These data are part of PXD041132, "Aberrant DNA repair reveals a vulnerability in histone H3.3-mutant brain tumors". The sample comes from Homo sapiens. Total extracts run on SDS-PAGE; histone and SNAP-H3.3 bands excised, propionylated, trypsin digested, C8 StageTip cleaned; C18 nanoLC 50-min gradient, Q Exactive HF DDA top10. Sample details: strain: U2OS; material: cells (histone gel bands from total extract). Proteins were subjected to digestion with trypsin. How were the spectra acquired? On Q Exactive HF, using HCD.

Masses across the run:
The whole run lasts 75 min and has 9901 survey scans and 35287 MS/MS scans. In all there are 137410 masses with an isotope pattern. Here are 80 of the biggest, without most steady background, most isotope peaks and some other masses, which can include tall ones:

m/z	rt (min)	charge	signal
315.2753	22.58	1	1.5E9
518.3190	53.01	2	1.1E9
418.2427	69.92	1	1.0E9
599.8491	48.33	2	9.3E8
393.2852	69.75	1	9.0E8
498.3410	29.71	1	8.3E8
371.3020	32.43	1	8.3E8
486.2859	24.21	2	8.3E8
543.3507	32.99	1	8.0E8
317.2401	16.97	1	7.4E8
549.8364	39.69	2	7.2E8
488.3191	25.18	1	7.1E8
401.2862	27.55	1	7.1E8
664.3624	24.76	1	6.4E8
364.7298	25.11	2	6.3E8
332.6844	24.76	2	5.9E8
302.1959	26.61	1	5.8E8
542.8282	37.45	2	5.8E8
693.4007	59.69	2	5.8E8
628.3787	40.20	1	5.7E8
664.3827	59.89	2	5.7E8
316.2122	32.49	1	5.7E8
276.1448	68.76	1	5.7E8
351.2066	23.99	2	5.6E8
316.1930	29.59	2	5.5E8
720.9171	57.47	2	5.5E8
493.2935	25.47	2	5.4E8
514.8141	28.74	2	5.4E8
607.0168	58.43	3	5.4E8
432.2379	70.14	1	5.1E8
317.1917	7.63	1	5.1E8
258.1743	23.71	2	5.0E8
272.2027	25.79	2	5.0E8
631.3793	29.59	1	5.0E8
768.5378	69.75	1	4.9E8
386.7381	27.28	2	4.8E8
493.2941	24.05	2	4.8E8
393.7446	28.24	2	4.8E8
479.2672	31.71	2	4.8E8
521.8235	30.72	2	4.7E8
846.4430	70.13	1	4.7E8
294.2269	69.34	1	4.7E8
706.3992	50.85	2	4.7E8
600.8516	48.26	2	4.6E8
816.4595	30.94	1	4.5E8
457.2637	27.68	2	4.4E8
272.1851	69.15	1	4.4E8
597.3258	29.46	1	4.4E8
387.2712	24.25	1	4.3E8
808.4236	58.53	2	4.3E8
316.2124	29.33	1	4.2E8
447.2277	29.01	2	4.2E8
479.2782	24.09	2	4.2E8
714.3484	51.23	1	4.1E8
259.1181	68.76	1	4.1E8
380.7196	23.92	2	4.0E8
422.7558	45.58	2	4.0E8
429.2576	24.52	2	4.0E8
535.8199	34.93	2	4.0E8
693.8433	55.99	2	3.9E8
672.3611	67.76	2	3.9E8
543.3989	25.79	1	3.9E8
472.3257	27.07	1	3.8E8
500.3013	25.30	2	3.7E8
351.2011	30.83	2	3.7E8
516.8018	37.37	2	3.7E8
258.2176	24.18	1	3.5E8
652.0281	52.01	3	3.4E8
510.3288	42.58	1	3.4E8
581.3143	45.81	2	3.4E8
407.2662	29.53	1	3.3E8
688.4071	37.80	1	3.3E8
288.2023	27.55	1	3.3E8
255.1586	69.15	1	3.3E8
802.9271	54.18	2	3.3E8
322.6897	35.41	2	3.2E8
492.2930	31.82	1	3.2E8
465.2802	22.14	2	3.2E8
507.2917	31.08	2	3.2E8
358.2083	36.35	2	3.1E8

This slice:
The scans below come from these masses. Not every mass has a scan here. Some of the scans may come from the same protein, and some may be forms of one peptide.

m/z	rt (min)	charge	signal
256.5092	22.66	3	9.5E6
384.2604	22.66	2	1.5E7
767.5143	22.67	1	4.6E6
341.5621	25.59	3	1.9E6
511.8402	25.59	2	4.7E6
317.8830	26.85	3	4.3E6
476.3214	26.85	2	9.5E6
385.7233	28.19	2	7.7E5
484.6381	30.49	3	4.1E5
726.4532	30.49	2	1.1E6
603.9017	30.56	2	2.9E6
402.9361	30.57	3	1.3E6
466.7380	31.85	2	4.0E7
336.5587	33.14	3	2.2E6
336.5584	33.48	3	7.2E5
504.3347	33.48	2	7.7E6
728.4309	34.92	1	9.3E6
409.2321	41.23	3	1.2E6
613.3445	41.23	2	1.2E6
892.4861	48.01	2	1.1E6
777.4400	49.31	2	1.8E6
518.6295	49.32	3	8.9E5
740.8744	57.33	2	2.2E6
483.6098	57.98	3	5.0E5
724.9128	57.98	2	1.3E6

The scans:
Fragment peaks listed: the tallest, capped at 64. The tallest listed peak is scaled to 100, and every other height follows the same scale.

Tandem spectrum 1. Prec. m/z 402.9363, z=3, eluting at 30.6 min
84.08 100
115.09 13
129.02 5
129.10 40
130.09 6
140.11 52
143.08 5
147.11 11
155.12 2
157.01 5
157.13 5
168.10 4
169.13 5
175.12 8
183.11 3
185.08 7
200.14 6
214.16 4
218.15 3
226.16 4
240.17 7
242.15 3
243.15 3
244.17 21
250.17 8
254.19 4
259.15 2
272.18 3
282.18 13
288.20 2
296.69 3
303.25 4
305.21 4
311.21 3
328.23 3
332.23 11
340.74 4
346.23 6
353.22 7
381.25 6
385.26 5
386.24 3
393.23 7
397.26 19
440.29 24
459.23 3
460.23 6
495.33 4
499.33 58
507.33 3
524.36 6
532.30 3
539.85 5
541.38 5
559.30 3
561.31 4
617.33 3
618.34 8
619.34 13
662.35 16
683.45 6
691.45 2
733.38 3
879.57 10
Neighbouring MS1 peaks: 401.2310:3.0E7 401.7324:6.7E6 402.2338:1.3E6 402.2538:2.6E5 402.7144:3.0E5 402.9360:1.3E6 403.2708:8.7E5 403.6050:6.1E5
ID: KAKPVK[Propionyl]PK[Propionyl]AK
P(correct): 90%
Runners-up: nothing close
Peak annotations:
* 84.08 = imm K-NH3
* 129.10 = y1-H2O
* 130.09 = y1-NH3
* 147.11 = y1
* 183.11 = b2-NH3
* 200.14 = b2
* 218.15 = y2
* 250.17 = y4(2+)
* 311.21 = b3-NH3
* 328.23 = b3
* 346.23 = b6-NH3(2+)
* 353.22 = int. PK[Propionyl]A
* 381.25 = int. PVK[Propionyl]
* 397.26 = precursor-NH3(3+)
* 440.29 = y7(2+)
* 495.33 = b8(2+)
* 499.33 = y4
* 507.33 = b5-NH3
* 524.36 = b5
* 539.85 = y9(2+)
* 683.45 = y5
* 691.45 = b6-NH3
* 879.57 = y7

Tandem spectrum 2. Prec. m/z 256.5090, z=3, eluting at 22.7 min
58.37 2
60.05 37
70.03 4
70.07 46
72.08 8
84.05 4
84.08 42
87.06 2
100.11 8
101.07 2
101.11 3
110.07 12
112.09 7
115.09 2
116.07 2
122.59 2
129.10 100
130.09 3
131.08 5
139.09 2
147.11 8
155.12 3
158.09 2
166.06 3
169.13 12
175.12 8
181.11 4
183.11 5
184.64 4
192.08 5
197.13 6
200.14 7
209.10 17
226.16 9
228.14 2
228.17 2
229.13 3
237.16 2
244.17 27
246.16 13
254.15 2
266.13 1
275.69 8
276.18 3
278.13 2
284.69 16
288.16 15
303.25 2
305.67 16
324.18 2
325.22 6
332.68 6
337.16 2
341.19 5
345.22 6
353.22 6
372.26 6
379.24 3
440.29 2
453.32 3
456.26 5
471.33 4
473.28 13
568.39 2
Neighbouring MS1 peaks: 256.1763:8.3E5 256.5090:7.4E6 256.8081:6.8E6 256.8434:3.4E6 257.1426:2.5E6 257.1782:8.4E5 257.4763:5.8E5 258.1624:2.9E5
ID: AKPVKPK
P(correct): 99%
Runners-up: nothing close
Peak annotations:
* 70.07 = imm P
* 72.08 = imm V
* 84.08 = imm K-NH3
* 101.11 = imm K
* 122.59 = y2(2+)
* 129.10 = y1-H2O
* 130.09 = y1-NH3
* 147.11 = y1
* 183.11 = b2-NH3
* 200.14 = b2
* 226.16 = y2-H2O
* 244.17 = y2
* 276.18 = y5-NH3(2+)
* 284.69 = y5(2+)
* 325.22 = int. KPV
* 372.26 = y3
* 379.24 = b4-NH3
* 453.32 = y4-H2O
* 471.33 = y4
* 568.39 = y5

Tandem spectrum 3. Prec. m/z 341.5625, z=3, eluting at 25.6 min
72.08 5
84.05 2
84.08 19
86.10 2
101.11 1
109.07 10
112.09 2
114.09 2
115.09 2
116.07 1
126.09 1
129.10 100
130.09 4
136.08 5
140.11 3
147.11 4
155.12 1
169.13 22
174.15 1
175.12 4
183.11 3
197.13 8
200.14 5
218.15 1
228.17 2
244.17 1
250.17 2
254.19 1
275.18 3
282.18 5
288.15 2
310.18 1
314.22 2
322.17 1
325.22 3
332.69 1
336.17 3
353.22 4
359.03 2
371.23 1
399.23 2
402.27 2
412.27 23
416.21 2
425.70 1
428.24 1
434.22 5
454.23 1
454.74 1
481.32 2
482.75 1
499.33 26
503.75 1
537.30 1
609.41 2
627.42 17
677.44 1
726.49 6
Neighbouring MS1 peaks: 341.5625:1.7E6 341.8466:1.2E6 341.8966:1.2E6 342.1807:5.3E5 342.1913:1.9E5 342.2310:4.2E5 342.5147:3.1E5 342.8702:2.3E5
Compared with scan 1, this peptide measures about 184.12 Da lighter. Recurring here: scan 1's y1, y2, y4 and y4(2+).
ID: AKPVKPK[Propionyl]AK
P(correct): 90%
Runners-up: nothing close
Peak annotations:
* 72.08 = imm V
* 84.08 = imm K-NH3
* 101.11 = imm K
* 129.10 = y1-H2O
* 130.09 = y1-NH3
* 147.11 = y1
* 183.11 = b2-NH3
* 200.14 = b2
* 218.15 = y2
* 250.17 = y4(2+)
* 275.18 = y7(3+)
* 314.22 = y5(2+)
* 325.22 = int. KPV
* 353.22 = int. PK[Propionyl]A
* 402.27 = y3
* 412.27 = y7(2+)
* 481.32 = y4-H2O
* 499.33 = y4
* 627.42 = y5
* 677.44 = int. PVKPK[Propionyl]A
* 726.49 = y6

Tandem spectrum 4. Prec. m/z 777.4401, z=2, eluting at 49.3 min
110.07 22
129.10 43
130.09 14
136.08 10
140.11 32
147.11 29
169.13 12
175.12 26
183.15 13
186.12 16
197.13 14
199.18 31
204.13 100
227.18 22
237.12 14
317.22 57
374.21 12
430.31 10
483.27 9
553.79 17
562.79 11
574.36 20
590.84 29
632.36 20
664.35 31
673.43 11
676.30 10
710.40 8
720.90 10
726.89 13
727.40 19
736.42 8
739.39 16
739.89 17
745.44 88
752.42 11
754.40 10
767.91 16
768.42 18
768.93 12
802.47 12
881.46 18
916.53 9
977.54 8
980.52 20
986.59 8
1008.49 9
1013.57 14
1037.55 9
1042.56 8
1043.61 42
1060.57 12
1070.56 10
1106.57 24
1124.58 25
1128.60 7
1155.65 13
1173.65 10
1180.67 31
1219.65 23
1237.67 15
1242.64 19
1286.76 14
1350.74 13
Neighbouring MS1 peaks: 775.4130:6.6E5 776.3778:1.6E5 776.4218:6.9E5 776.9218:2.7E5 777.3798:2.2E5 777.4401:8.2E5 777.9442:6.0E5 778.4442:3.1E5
ID: LLM[Oxidation]HGK[Propionyl]EVGSIIGK
P(correct): 90%
Runners-up: nothing close
Peak annotations:
* 110.07 = imm H
* 129.10 = y1-H2O
* 130.09 = y1-NH3
* 147.11 = y1
* 186.12 = y2-H2O
* 199.18 = a2
* 204.13 = y2
* 227.18 = b2
* 317.22 = y3
* 374.21 = b3
* 430.31 = y4
* 553.79 = b10-H2O(2+)
* 562.79 = b10(2+)
* 574.36 = y6
* 590.84 = y11(2+)
* 632.36 = y12-CH4SO(2+)
* 664.35 = y12(2+)
* 673.43 = y7
* 720.90 = y13(2+)
* 745.44 = precursor-CH4SO(2+)
* 752.42 = b6
* 768.93 = precursor-NH3(2+)
* 802.47 = y8
* 881.46 = b7
* 916.53 = b8-CH4SO
* 980.52 = b8
* 986.59 = y9
* 1037.55 = b9
* 1043.61 = y10
* 1060.57 = b10-CH4SO
* 1106.57 = b10-H2O
* 1124.58 = b10
* 1180.67 = y11
* 1219.65 = b11-H2O
* 1237.67 = b11
* 1286.76 = b12-CH4SO
* 1350.74 = b12

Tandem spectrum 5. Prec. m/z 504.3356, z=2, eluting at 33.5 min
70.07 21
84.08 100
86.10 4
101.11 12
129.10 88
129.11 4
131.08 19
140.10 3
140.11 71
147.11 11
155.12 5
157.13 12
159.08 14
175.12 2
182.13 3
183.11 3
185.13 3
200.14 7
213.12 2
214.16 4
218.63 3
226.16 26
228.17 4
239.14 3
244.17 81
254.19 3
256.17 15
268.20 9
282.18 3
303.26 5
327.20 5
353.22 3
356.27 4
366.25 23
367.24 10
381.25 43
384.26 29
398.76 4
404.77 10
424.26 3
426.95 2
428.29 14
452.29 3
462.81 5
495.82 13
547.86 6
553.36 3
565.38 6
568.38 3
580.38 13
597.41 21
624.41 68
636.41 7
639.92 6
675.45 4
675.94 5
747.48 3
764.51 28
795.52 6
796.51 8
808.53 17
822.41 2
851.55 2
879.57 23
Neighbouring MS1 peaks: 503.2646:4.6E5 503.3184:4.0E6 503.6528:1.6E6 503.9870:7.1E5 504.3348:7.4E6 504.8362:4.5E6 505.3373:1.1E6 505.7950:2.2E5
Relative to scan 2, the neutral mass is about 240.15 Da heavier. Recurring here: scan 2's y1 and y2. Moved by the same mass, divided by the ion's charge: that scan's y5 to 808.53 (y6 here), y5(2+) to 404.77 (y6(2+) here).
ID: KAK[Propionyl]PVK[Propionyl]PK
P(correct): 90%
Runners-up: nothing close
Peak annotations:
* 70.07 = imm P
* 84.08 = imm K-NH3
* 101.11 = a1
* 129.10 = y1-H2O
* 147.11 = y1
* 182.13 = b2-H2O
* 183.11 = b2-NH3
* 200.14 = b2
* 226.16 = y2-H2O
* 228.17 = int. AK[Propionyl]-CO
* 244.17 = y2
* 256.17 = int. AK[Propionyl]
* 282.18 = b5-NH3(2+)
* 356.27 = a3
* 366.25 = b3-H2O
* 367.24 = b3-NH3
* 381.25 = int. K[Propionyl]PV
* 384.26 = b3
* 404.77 = y6(2+)
* 428.29 = y3
* 452.29 = int. AK[Propionyl]PV
* 495.82 = precursor-NH3(2+)
* 565.38 = int. K[Propionyl]PVK[Propionyl]
* 580.38 = b5
* 624.41 = y5
* 747.48 = b6-NH3
* 764.51 = b6
* 808.53 = y6
* 879.57 = y7

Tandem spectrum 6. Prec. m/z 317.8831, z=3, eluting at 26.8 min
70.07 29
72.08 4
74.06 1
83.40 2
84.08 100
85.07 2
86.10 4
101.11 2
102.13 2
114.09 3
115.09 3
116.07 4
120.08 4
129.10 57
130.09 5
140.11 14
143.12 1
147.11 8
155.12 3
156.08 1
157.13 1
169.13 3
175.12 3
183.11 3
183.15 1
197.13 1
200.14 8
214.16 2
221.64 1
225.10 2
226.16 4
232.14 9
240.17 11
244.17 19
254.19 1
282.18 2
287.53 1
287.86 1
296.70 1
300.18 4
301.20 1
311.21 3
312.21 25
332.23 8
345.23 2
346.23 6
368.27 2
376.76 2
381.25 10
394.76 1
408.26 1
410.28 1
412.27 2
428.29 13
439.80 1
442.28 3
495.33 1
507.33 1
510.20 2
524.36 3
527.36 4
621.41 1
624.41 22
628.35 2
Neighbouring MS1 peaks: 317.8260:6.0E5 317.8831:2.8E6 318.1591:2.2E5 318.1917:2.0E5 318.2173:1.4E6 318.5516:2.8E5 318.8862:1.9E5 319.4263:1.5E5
Compared with scan 5, the neutral mass is about 56.03 Da lighter. Shared peaks include scan 5's b2, y1, y2, y3 and y5. Moved by the same mass, divided by the ion's charge: scan 5's b5 to 524.36, y6(2+) to 376.76.
ID: KAKPVK[Propionyl]PK
P(correct): 90%
Runners-up: nothing close
Peak annotations:
* 70.07 = imm P
* 72.08 = imm V
* 74.06 = y1(2+)
* 84.08 = imm K-NH3
* 101.11 = a1
* 129.10 = y1-H2O
* 130.09 = y1-NH3
* 147.11 = y1
* 183.11 = b2-NH3
* 200.14 = b2
* 226.16 = y2-H2O
* 244.17 = y2
* 311.21 = b3-NH3
* 312.21 = precursor-NH3(3+)
* 346.23 = b6-NH3(2+)
* 376.76 = y6(2+)
* 381.25 = int. PVK[Propionyl]
* 394.76 = b7-NH3(2+)
* 408.26 = b4-NH3
* 412.27 = y7(2+)
* 428.29 = y3
* 507.33 = b5-NH3
* 524.36 = b5
* 527.36 = y4
* 624.41 = y5

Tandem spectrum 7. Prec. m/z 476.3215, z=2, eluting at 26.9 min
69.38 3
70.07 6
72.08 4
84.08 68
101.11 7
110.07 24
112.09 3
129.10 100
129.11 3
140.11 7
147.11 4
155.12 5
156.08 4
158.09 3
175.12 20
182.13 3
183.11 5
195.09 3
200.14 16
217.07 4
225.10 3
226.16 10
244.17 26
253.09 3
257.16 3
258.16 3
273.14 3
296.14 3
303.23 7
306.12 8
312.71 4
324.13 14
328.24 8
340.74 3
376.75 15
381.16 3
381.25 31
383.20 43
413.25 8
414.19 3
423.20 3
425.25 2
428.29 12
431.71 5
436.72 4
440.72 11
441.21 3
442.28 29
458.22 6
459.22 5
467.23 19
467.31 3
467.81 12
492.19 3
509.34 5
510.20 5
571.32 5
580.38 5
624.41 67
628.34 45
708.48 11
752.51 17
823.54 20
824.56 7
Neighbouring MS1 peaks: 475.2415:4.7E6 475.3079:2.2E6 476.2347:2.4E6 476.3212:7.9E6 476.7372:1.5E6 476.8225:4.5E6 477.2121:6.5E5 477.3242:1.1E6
The same neutral mass as scan 6, in a different charge state and at about the same time. Recurring here: that scan's b2, y1, y2, y3, y5 and y6(2+).
ID: KAKPVK[Propionyl]PK
P(correct): 85%
Runners-up: another sequence or form (prob. 15%)
Peak annotations:
* 70.07 = imm P
* 72.08 = imm V
* 84.08 = imm K-NH3
* 101.11 = a1
* 129.10 = y1-H2O
* 147.11 = y1
* 182.13 = b2-H2O
* 183.11 = b2-NH3
* 200.14 = b2
* 226.16 = y2-H2O
* 244.17 = y2
* 312.71 = y5(2+)
* 328.24 = b3
* 376.75 = y6(2+)
* 381.25 = int. PVK[Propionyl]
* 428.29 = y3
* 467.81 = precursor-NH3(2+)
* 509.34 = y4-H2O
* 624.41 = y5
* 708.48 = b6
* 752.51 = y6
* 823.54 = y7

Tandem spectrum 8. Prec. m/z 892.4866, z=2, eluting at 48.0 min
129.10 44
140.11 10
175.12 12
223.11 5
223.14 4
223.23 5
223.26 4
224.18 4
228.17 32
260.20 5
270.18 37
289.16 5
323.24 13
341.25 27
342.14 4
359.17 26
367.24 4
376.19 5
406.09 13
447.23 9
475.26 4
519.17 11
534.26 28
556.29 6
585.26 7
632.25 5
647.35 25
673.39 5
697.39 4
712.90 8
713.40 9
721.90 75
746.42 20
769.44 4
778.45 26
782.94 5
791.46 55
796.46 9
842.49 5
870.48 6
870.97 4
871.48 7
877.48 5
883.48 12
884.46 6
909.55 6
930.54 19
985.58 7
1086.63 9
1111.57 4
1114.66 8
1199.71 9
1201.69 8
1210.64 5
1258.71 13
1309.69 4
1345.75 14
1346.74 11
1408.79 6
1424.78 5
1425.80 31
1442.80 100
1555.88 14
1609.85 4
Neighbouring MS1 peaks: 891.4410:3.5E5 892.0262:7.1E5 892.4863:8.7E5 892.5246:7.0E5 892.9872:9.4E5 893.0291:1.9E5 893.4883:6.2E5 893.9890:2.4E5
ID: SDRPELTGAK[Propionyl]VVVSGGR
P(correct): 90%
Runners-up: nothing close
Peak annotations:
* 175.12 = y1
* 289.16 = y3
* 342.14 = b3-NH3
* 359.17 = b3
* 376.19 = y4
* 475.26 = y5
* 556.29 = b10(2+)
* 585.26 = b5
* 673.39 = y7
* 713.40 = y14(2+)
* 782.94 = y15-NH3(2+)
* 791.46 = y15(2+)
* 883.48 = precursor-H2O(2+)
* 985.58 = y10
* 1086.63 = y11
* 1111.57 = b10
* 1199.71 = y12
* 1210.64 = b11
* 1408.79 = b13
* 1425.80 = y14
* 1609.85 = b16

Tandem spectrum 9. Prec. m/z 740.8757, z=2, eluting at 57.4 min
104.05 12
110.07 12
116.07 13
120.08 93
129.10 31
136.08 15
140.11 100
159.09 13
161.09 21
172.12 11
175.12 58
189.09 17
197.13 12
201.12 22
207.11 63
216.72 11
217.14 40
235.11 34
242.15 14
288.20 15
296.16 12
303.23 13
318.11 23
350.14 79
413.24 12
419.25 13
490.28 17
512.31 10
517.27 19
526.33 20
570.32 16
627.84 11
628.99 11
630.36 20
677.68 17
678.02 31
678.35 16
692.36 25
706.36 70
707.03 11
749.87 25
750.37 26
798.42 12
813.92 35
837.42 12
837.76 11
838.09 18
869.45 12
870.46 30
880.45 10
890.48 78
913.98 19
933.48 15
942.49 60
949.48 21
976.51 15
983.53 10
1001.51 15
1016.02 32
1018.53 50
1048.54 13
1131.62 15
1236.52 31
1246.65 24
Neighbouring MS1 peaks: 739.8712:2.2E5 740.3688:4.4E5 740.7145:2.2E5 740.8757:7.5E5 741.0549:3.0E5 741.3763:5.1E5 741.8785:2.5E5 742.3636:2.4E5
ID: SFDLQK[Propionyl]SEAMLR
P(correct): 90%
Runners-up: nothing close
Peak annotations:
* 104.05 = imm M
* 120.08 = imm F
* 175.12 = y1
* 207.11 = a2
* 235.11 = b2
* 288.20 = y2
* 350.14 = b3
* 419.25 = y3
* 490.28 = y4
* 706.36 = y6
* 890.48 = y7
* 1001.51 = y8-NH3
* 1018.53 = y8
* 1131.62 = y9
* 1246.65 = y10

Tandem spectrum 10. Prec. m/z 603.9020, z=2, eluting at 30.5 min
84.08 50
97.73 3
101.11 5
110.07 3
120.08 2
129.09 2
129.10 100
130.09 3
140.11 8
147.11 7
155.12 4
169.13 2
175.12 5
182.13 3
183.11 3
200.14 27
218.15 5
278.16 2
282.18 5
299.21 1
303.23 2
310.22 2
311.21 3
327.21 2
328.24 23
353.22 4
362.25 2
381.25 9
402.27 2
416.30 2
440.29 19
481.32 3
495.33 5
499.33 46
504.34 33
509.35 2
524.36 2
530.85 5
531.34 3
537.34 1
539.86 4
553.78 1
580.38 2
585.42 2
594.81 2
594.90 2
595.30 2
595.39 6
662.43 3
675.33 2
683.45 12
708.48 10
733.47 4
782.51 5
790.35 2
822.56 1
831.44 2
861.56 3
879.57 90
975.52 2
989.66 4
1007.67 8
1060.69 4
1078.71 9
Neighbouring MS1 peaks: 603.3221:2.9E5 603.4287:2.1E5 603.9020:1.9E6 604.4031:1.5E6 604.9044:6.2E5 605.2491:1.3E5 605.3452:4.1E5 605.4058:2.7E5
Same neutral mass as scan 1, in a different charge state and at about the same time. Shared peaks include scan 1's b8(2+), y1, y2, y4, y5, y7, y7(2+) and y9(2+).
ID: KAKPVK[Propionyl]PK[Propionyl]AK
P(correct): 90%
Runners-up: nothing close
Peak annotations:
* 84.08 = imm K-NH3
* 101.11 = a1
* 129.10 = y1-H2O
* 130.09 = y1-NH3
* 147.11 = y1
* 182.13 = b2-H2O
* 183.11 = b2-NH3
* 200.14 = b2
* 218.15 = y2
* 282.18 = int. K[Propionyl]P
* 310.22 = b3-H2O
* 311.21 = b3-NH3
* 328.24 = b3
* 353.22 = int. PK[Propionyl]A
* 381.25 = int. PVK[Propionyl]
* 402.27 = y3
* 440.29 = y7(2+)
* 495.33 = b8(2+)
* 499.33 = y4
* 504.34 = y8(2+)
* 509.35 = int. KPVK[Propionyl]
* 524.36 = b5
* 530.85 = b9(2+)
* 531.34 = y9-NH3(2+)
* 537.34 = int. K[Propionyl]PK[Propionyl]A
* 539.86 = y9(2+)
* 594.90 = precursor-H2O(2+)
* 595.39 = precursor-NH3(2+)
* 683.45 = y5
* 708.48 = b6
* 733.47 = int. PVK[Propionyl]PK[Propionyl]A
* 782.51 = y6
* 879.57 = y7
* 989.66 = b8
* 1007.67 = y8
* 1060.69 = b9
* 1078.71 = y9

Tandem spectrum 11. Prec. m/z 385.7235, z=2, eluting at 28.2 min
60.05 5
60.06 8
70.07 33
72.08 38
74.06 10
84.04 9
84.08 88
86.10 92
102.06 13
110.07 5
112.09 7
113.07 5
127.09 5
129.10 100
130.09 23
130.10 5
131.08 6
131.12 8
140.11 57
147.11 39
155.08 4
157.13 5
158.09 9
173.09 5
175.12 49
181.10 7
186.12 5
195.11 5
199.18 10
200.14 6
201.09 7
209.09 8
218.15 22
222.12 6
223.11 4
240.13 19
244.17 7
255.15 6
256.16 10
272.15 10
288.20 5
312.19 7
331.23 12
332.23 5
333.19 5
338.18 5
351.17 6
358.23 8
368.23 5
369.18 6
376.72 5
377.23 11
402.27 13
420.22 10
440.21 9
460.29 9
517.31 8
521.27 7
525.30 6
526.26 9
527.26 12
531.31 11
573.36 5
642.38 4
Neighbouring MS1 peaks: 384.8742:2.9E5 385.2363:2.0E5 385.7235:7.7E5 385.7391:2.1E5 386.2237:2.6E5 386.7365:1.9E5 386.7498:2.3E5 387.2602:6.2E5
ID: [Gln->pyro-Glu]-QKEALAK
P(correct): 99%
Runners-up: nothing close
Peak annotations:
* 84.04 = a1
* 84.08 = imm K-NH3
* 86.10 = imm L/I
* 102.06 = imm E
* 129.10 = y1-H2O
* 130.09 = y1-NH3
* 147.11 = y1
* 200.14 = y2-H2O
* 218.15 = y2
* 222.12 = b2-H2O
* 223.11 = b2-NH3
* 240.13 = b2
* 256.16 = int. ALA
* 331.23 = y3
* 351.17 = b3-H2O
* 369.18 = b3
* 376.72 = precursor-H2O(2+)
* 402.27 = y4
* 440.21 = b4
* 531.31 = y5
* 642.38 = y6-NH3

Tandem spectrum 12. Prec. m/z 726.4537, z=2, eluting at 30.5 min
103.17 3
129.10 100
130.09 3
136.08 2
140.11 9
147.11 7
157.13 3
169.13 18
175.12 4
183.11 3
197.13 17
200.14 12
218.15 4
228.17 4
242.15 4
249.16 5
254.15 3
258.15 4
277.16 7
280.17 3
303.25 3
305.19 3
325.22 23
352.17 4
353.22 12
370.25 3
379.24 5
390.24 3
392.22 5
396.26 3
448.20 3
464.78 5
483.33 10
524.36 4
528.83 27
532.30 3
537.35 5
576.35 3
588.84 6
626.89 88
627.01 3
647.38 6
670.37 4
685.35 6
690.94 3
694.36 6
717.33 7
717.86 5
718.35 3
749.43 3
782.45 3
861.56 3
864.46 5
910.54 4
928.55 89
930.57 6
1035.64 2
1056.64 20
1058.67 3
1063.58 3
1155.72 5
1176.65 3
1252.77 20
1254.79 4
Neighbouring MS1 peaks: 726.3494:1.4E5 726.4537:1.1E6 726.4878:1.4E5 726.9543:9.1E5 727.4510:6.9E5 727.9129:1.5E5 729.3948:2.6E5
Relative to scan 3, the neutral mass is about 429.23 Da heavier. Recurring here: that scan's b2, y1 and y2. Shifted by that mass, divided by the ion's charge: scan 3's y4 to 928.55 (y8 here), y4(2+) to 464.78 (y8(2+) here), y5 to 1056.64 (y9 here), y5(2+) to 528.83 (y9(2+) here), y6 to 1155.72 (y10 here).
ID: AKPVKPK[Propionyl]AK[Propionyl]SSAK
P(correct): 85%
Runners-up: another sequence or form (prob. 15%)
Peak annotations:
* 129.10 = y1-H2O
* 130.09 = y1-NH3
* 147.11 = y1
* 169.13 = int. PV-CO
* 183.11 = b2-NH3
* 197.13 = int. PV
* 200.14 = b2
* 218.15 = y2
* 228.17 = int. VK
* 280.17 = b3-NH3
* 305.19 = y3
* 325.22 = int. KPV
* 353.22 = int. PK[Propionyl]A
* 379.24 = b4-NH3
* 392.22 = y4
* 396.26 = b4
* 464.78 = y8(2+)
* 524.36 = b5
* 528.83 = y9(2+)
* 537.35 = int. PK[Propionyl]AK[Propionyl]
* 576.35 = y5
* 626.89 = y11(2+)
* 647.38 = y6
* 690.94 = y12(2+)
* 910.54 = y8-H2O
* 928.55 = y8
* 1056.64 = y9
* 1155.72 = y10
* 1252.77 = y11

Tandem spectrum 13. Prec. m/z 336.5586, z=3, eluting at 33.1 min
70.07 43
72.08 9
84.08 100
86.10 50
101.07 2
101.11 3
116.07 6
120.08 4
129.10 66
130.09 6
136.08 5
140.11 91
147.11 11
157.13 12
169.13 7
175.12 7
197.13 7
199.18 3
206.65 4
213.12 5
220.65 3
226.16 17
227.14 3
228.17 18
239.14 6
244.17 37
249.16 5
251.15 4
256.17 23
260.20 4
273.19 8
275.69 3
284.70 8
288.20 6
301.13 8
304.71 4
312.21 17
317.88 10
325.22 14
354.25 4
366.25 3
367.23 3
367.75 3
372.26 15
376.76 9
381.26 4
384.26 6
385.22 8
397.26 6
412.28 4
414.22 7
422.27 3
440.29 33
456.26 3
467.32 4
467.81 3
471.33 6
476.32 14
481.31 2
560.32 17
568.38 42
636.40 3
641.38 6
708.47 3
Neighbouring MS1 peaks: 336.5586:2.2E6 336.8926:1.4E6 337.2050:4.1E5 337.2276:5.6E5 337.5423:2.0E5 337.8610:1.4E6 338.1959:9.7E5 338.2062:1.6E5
Compared with scan 7, this peptide measures about 56.03 Da heavier. The peaks in common include scan 7's y1, y2 and y6(2+). Moved by the same mass: that scan's b2 to 256.17.
ID: K[Propionyl]AK[Propionyl]PVKPK
P(correct): 80%
Runners-up: [Propionyl]-KAK[Propionyl]PVKPK (prob. 10%)
The fragments leave the site open.
Peak annotations under the best match:
* 70.07 = imm P
* 72.08 = imm V
* 84.08 = imm K-NH3
* 101.11 = imm K
* 129.10 = y1-H2O
* 130.09 = y1-NH3
* 147.11 = y1
* 157.13 = a1
* 220.65 = b3(2+)
* 226.16 = y2-H2O
* 227.14 = y2-NH3
* 228.17 = a2
* 239.14 = b2-NH3
* 244.17 = y2
* 256.17 = b2
* 284.70 = y5(2+)
* 325.22 = int. PVK
* 354.25 = y3-H2O
* 372.26 = y3
* 376.76 = y6(2+)
* 412.28 = y7(2+)
* 422.27 = b3-H2O
* 440.29 = b3
* 471.33 = y4
* 568.38 = y5

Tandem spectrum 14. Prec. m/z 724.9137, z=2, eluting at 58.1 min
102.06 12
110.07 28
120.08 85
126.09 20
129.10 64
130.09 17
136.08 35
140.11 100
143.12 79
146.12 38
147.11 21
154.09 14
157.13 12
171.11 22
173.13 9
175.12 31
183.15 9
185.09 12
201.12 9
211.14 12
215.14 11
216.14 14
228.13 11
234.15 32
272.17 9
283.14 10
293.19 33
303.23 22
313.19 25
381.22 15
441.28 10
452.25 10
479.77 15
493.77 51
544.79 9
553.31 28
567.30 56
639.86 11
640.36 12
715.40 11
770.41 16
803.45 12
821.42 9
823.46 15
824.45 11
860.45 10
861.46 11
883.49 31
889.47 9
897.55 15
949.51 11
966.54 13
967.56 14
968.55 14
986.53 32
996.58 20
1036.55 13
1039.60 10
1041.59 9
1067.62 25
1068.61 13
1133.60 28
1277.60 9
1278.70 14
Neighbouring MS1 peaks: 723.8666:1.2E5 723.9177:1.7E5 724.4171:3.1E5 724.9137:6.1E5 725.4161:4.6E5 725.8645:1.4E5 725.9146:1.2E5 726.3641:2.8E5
ID: RLLEEEIIAFSK at M+1
P(correct): 99%
Runners-up: nothing close
Peak annotations:
* 102.06 = imm E
* 120.08 = imm F
* 129.10 = y1-H2O
* 130.09 = y1-NH3
* 147.11 = y1
* 216.14 = y2-H2O
* 234.15 = y2
* 381.22 = y3
* 452.25 = y4
* 715.40 = precursor-H2O(2+)
* 770.41 = b6
* 883.49 = b7
* 996.58 = b8
* 1067.62 = b9

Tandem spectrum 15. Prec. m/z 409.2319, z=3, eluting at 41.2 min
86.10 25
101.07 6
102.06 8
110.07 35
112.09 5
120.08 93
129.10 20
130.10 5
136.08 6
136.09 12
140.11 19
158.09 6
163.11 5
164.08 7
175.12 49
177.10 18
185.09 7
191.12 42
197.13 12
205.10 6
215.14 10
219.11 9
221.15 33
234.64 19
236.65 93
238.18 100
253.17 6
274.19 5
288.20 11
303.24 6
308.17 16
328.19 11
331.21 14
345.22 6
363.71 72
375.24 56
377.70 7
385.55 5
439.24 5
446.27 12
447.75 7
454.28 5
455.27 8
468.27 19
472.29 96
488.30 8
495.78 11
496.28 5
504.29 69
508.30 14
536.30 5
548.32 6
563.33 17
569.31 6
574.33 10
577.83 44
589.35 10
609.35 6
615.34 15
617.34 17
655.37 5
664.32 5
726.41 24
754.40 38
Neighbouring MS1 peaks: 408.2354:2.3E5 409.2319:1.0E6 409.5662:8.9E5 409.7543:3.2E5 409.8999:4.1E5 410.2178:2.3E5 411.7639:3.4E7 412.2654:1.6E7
ID: AFLREHPSLR
P(correct): 99%
Runners-up: nothing close
Peak annotations:
* 86.10 = imm L/I
* 102.06 = imm E
* 110.07 = imm H
* 112.09 = imm R-NH3
* 120.08 = imm F
* 158.09 = y1-NH3
* 175.12 = y1
* 185.09 = int. PS
* 191.12 = a2
* 219.11 = b2
* 236.65 = y4(2+)
* 288.20 = y2
* 375.24 = y3
* 377.70 = b6(2+)
* 385.55 = y9(3+)
* 439.24 = y7-NH3(2+)
* 447.75 = y7(2+)
* 454.28 = y4-H2O
* 455.27 = y4-NH3
* 472.29 = y4
* 488.30 = b4
* 495.78 = y8-NH3(2+)
* 504.29 = y8(2+)
* 536.30 = int. LREH
* 569.31 = y9-NH3(2+)
* 577.83 = y9(2+)
* 589.35 = a5
* 609.35 = y5
* 617.34 = b5
* 726.41 = a6
* 754.40 = b6

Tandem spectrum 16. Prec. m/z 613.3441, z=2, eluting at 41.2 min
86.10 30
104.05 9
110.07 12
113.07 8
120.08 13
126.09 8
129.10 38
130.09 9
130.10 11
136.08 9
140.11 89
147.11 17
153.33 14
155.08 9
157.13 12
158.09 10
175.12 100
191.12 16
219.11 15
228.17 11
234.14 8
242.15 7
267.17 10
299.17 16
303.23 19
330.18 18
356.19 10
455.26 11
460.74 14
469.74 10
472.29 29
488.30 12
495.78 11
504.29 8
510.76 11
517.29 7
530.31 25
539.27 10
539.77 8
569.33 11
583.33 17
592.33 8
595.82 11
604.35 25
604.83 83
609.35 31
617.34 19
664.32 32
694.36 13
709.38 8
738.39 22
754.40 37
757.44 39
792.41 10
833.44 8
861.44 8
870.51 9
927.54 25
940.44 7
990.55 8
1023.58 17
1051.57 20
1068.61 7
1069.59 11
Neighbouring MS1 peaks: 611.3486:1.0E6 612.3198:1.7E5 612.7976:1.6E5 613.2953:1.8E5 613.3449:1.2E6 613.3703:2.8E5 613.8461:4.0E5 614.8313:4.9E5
Same neutral mass as scan 15, in a different charge state and at about the same time. The peaks in common include scan 15's b2, b4, b5, b6, y1, y4, y5 and y8(2+).
ID: AFLREHPSLR
P(correct): 99%
Runners-up: nothing close
Peak annotations:
* 86.10 = imm L/I
* 110.07 = imm H
* 120.08 = imm F
* 158.09 = y1-NH3
* 175.12 = y1
* 191.12 = a2
* 219.11 = b2
* 455.26 = y4-NH3
* 460.74 = b8-H2O(2+)
* 469.74 = b8(2+)
* 472.29 = y4
* 488.30 = b4
* 495.78 = y8-NH3(2+)
* 504.29 = y8(2+)
* 517.29 = b9-H2O(2+)
* 592.33 = y5-NH3
* 604.35 = precursor-H2O(2+)
* 604.83 = precursor-NH3(2+)
* 609.35 = y5
* 617.34 = b5
* 738.39 = y6
* 754.40 = b6
* 833.44 = b7-H2O
* 990.55 = y8-NH3
* 1023.58 = a9
* 1051.57 = b9

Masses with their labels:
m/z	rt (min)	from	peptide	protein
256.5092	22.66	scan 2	AKPVKPK	H1-0
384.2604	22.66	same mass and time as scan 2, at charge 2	AKPVKPK	H1-0
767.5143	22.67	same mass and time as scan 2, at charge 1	AKPVKPK	H1-0
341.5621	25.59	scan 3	AKPVKPK[Propionyl]AK	H1-0
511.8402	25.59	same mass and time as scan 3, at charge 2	AKPVKPK[Propionyl]AK	H1-0
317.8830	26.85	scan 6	KAKPVK[Propionyl]PK	H1-0
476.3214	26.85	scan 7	KAKPVK[Propionyl]PK	H1-0
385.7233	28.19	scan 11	[Gln->pyro-Glu]-QKEALAK	SEC14L2 (or a close relative)
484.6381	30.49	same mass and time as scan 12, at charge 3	AKPVKPK[Propionyl]AK[Propionyl]SSAK	H1-0
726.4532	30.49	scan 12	AKPVKPK[Propionyl]AK[Propionyl]SSAK	H1-0
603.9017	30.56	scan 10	KAKPVK[Propionyl]PK[Propionyl]AK	H1-0
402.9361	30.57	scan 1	KAKPVK[Propionyl]PK[Propionyl]AK	H1-0
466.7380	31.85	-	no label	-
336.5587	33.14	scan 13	K[Propionyl]AK[Propionyl]PVKPK (site uncertain)	H1-0
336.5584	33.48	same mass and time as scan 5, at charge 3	KAK[Propionyl]PVK[Propionyl]PK	H1-0
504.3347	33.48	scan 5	KAK[Propionyl]PVK[Propionyl]PK	H1-0
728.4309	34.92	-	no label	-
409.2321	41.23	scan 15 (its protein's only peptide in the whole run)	AFLREHPSLR	SURF2 (rests on one peptide)
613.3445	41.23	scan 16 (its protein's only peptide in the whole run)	AFLREHPSLR	SURF2 (rests on one peptide)
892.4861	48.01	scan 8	SDRPELTGAK[Propionyl]VVVSGGR	ETFA
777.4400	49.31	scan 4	LLM[Oxidation]HGK[Propionyl]EVGSIIGK	PCBP1 (or a close relative)
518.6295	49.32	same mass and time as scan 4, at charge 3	LLM[Oxidation]HGK[Propionyl]EVGSIIGK	PCBP1 (or a close relative)
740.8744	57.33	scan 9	SFDLQK[Propionyl]SEAMLR	SEC14L2
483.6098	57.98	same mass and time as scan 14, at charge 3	RLLEEEIIAFSK at M+1	SEPTIN10
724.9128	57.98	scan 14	RLLEEEIIAFSK at M+1	SEPTIN10

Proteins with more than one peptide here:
- Scans 1, 2, 3, 5, 6, 7, 10, 12 and 13: 5 peptides of Histone H1.0 (H1-0, P07305). These scans cover residues 175-188 of its 194 residues.
- Scans 9 and 11: 2 peptides of SEC14-like protein 2 (SEC14L2, O76054). These scans cover residues 12-18 and 46-57 of its 403 residues. 1 of the peptides could also come from a close relative.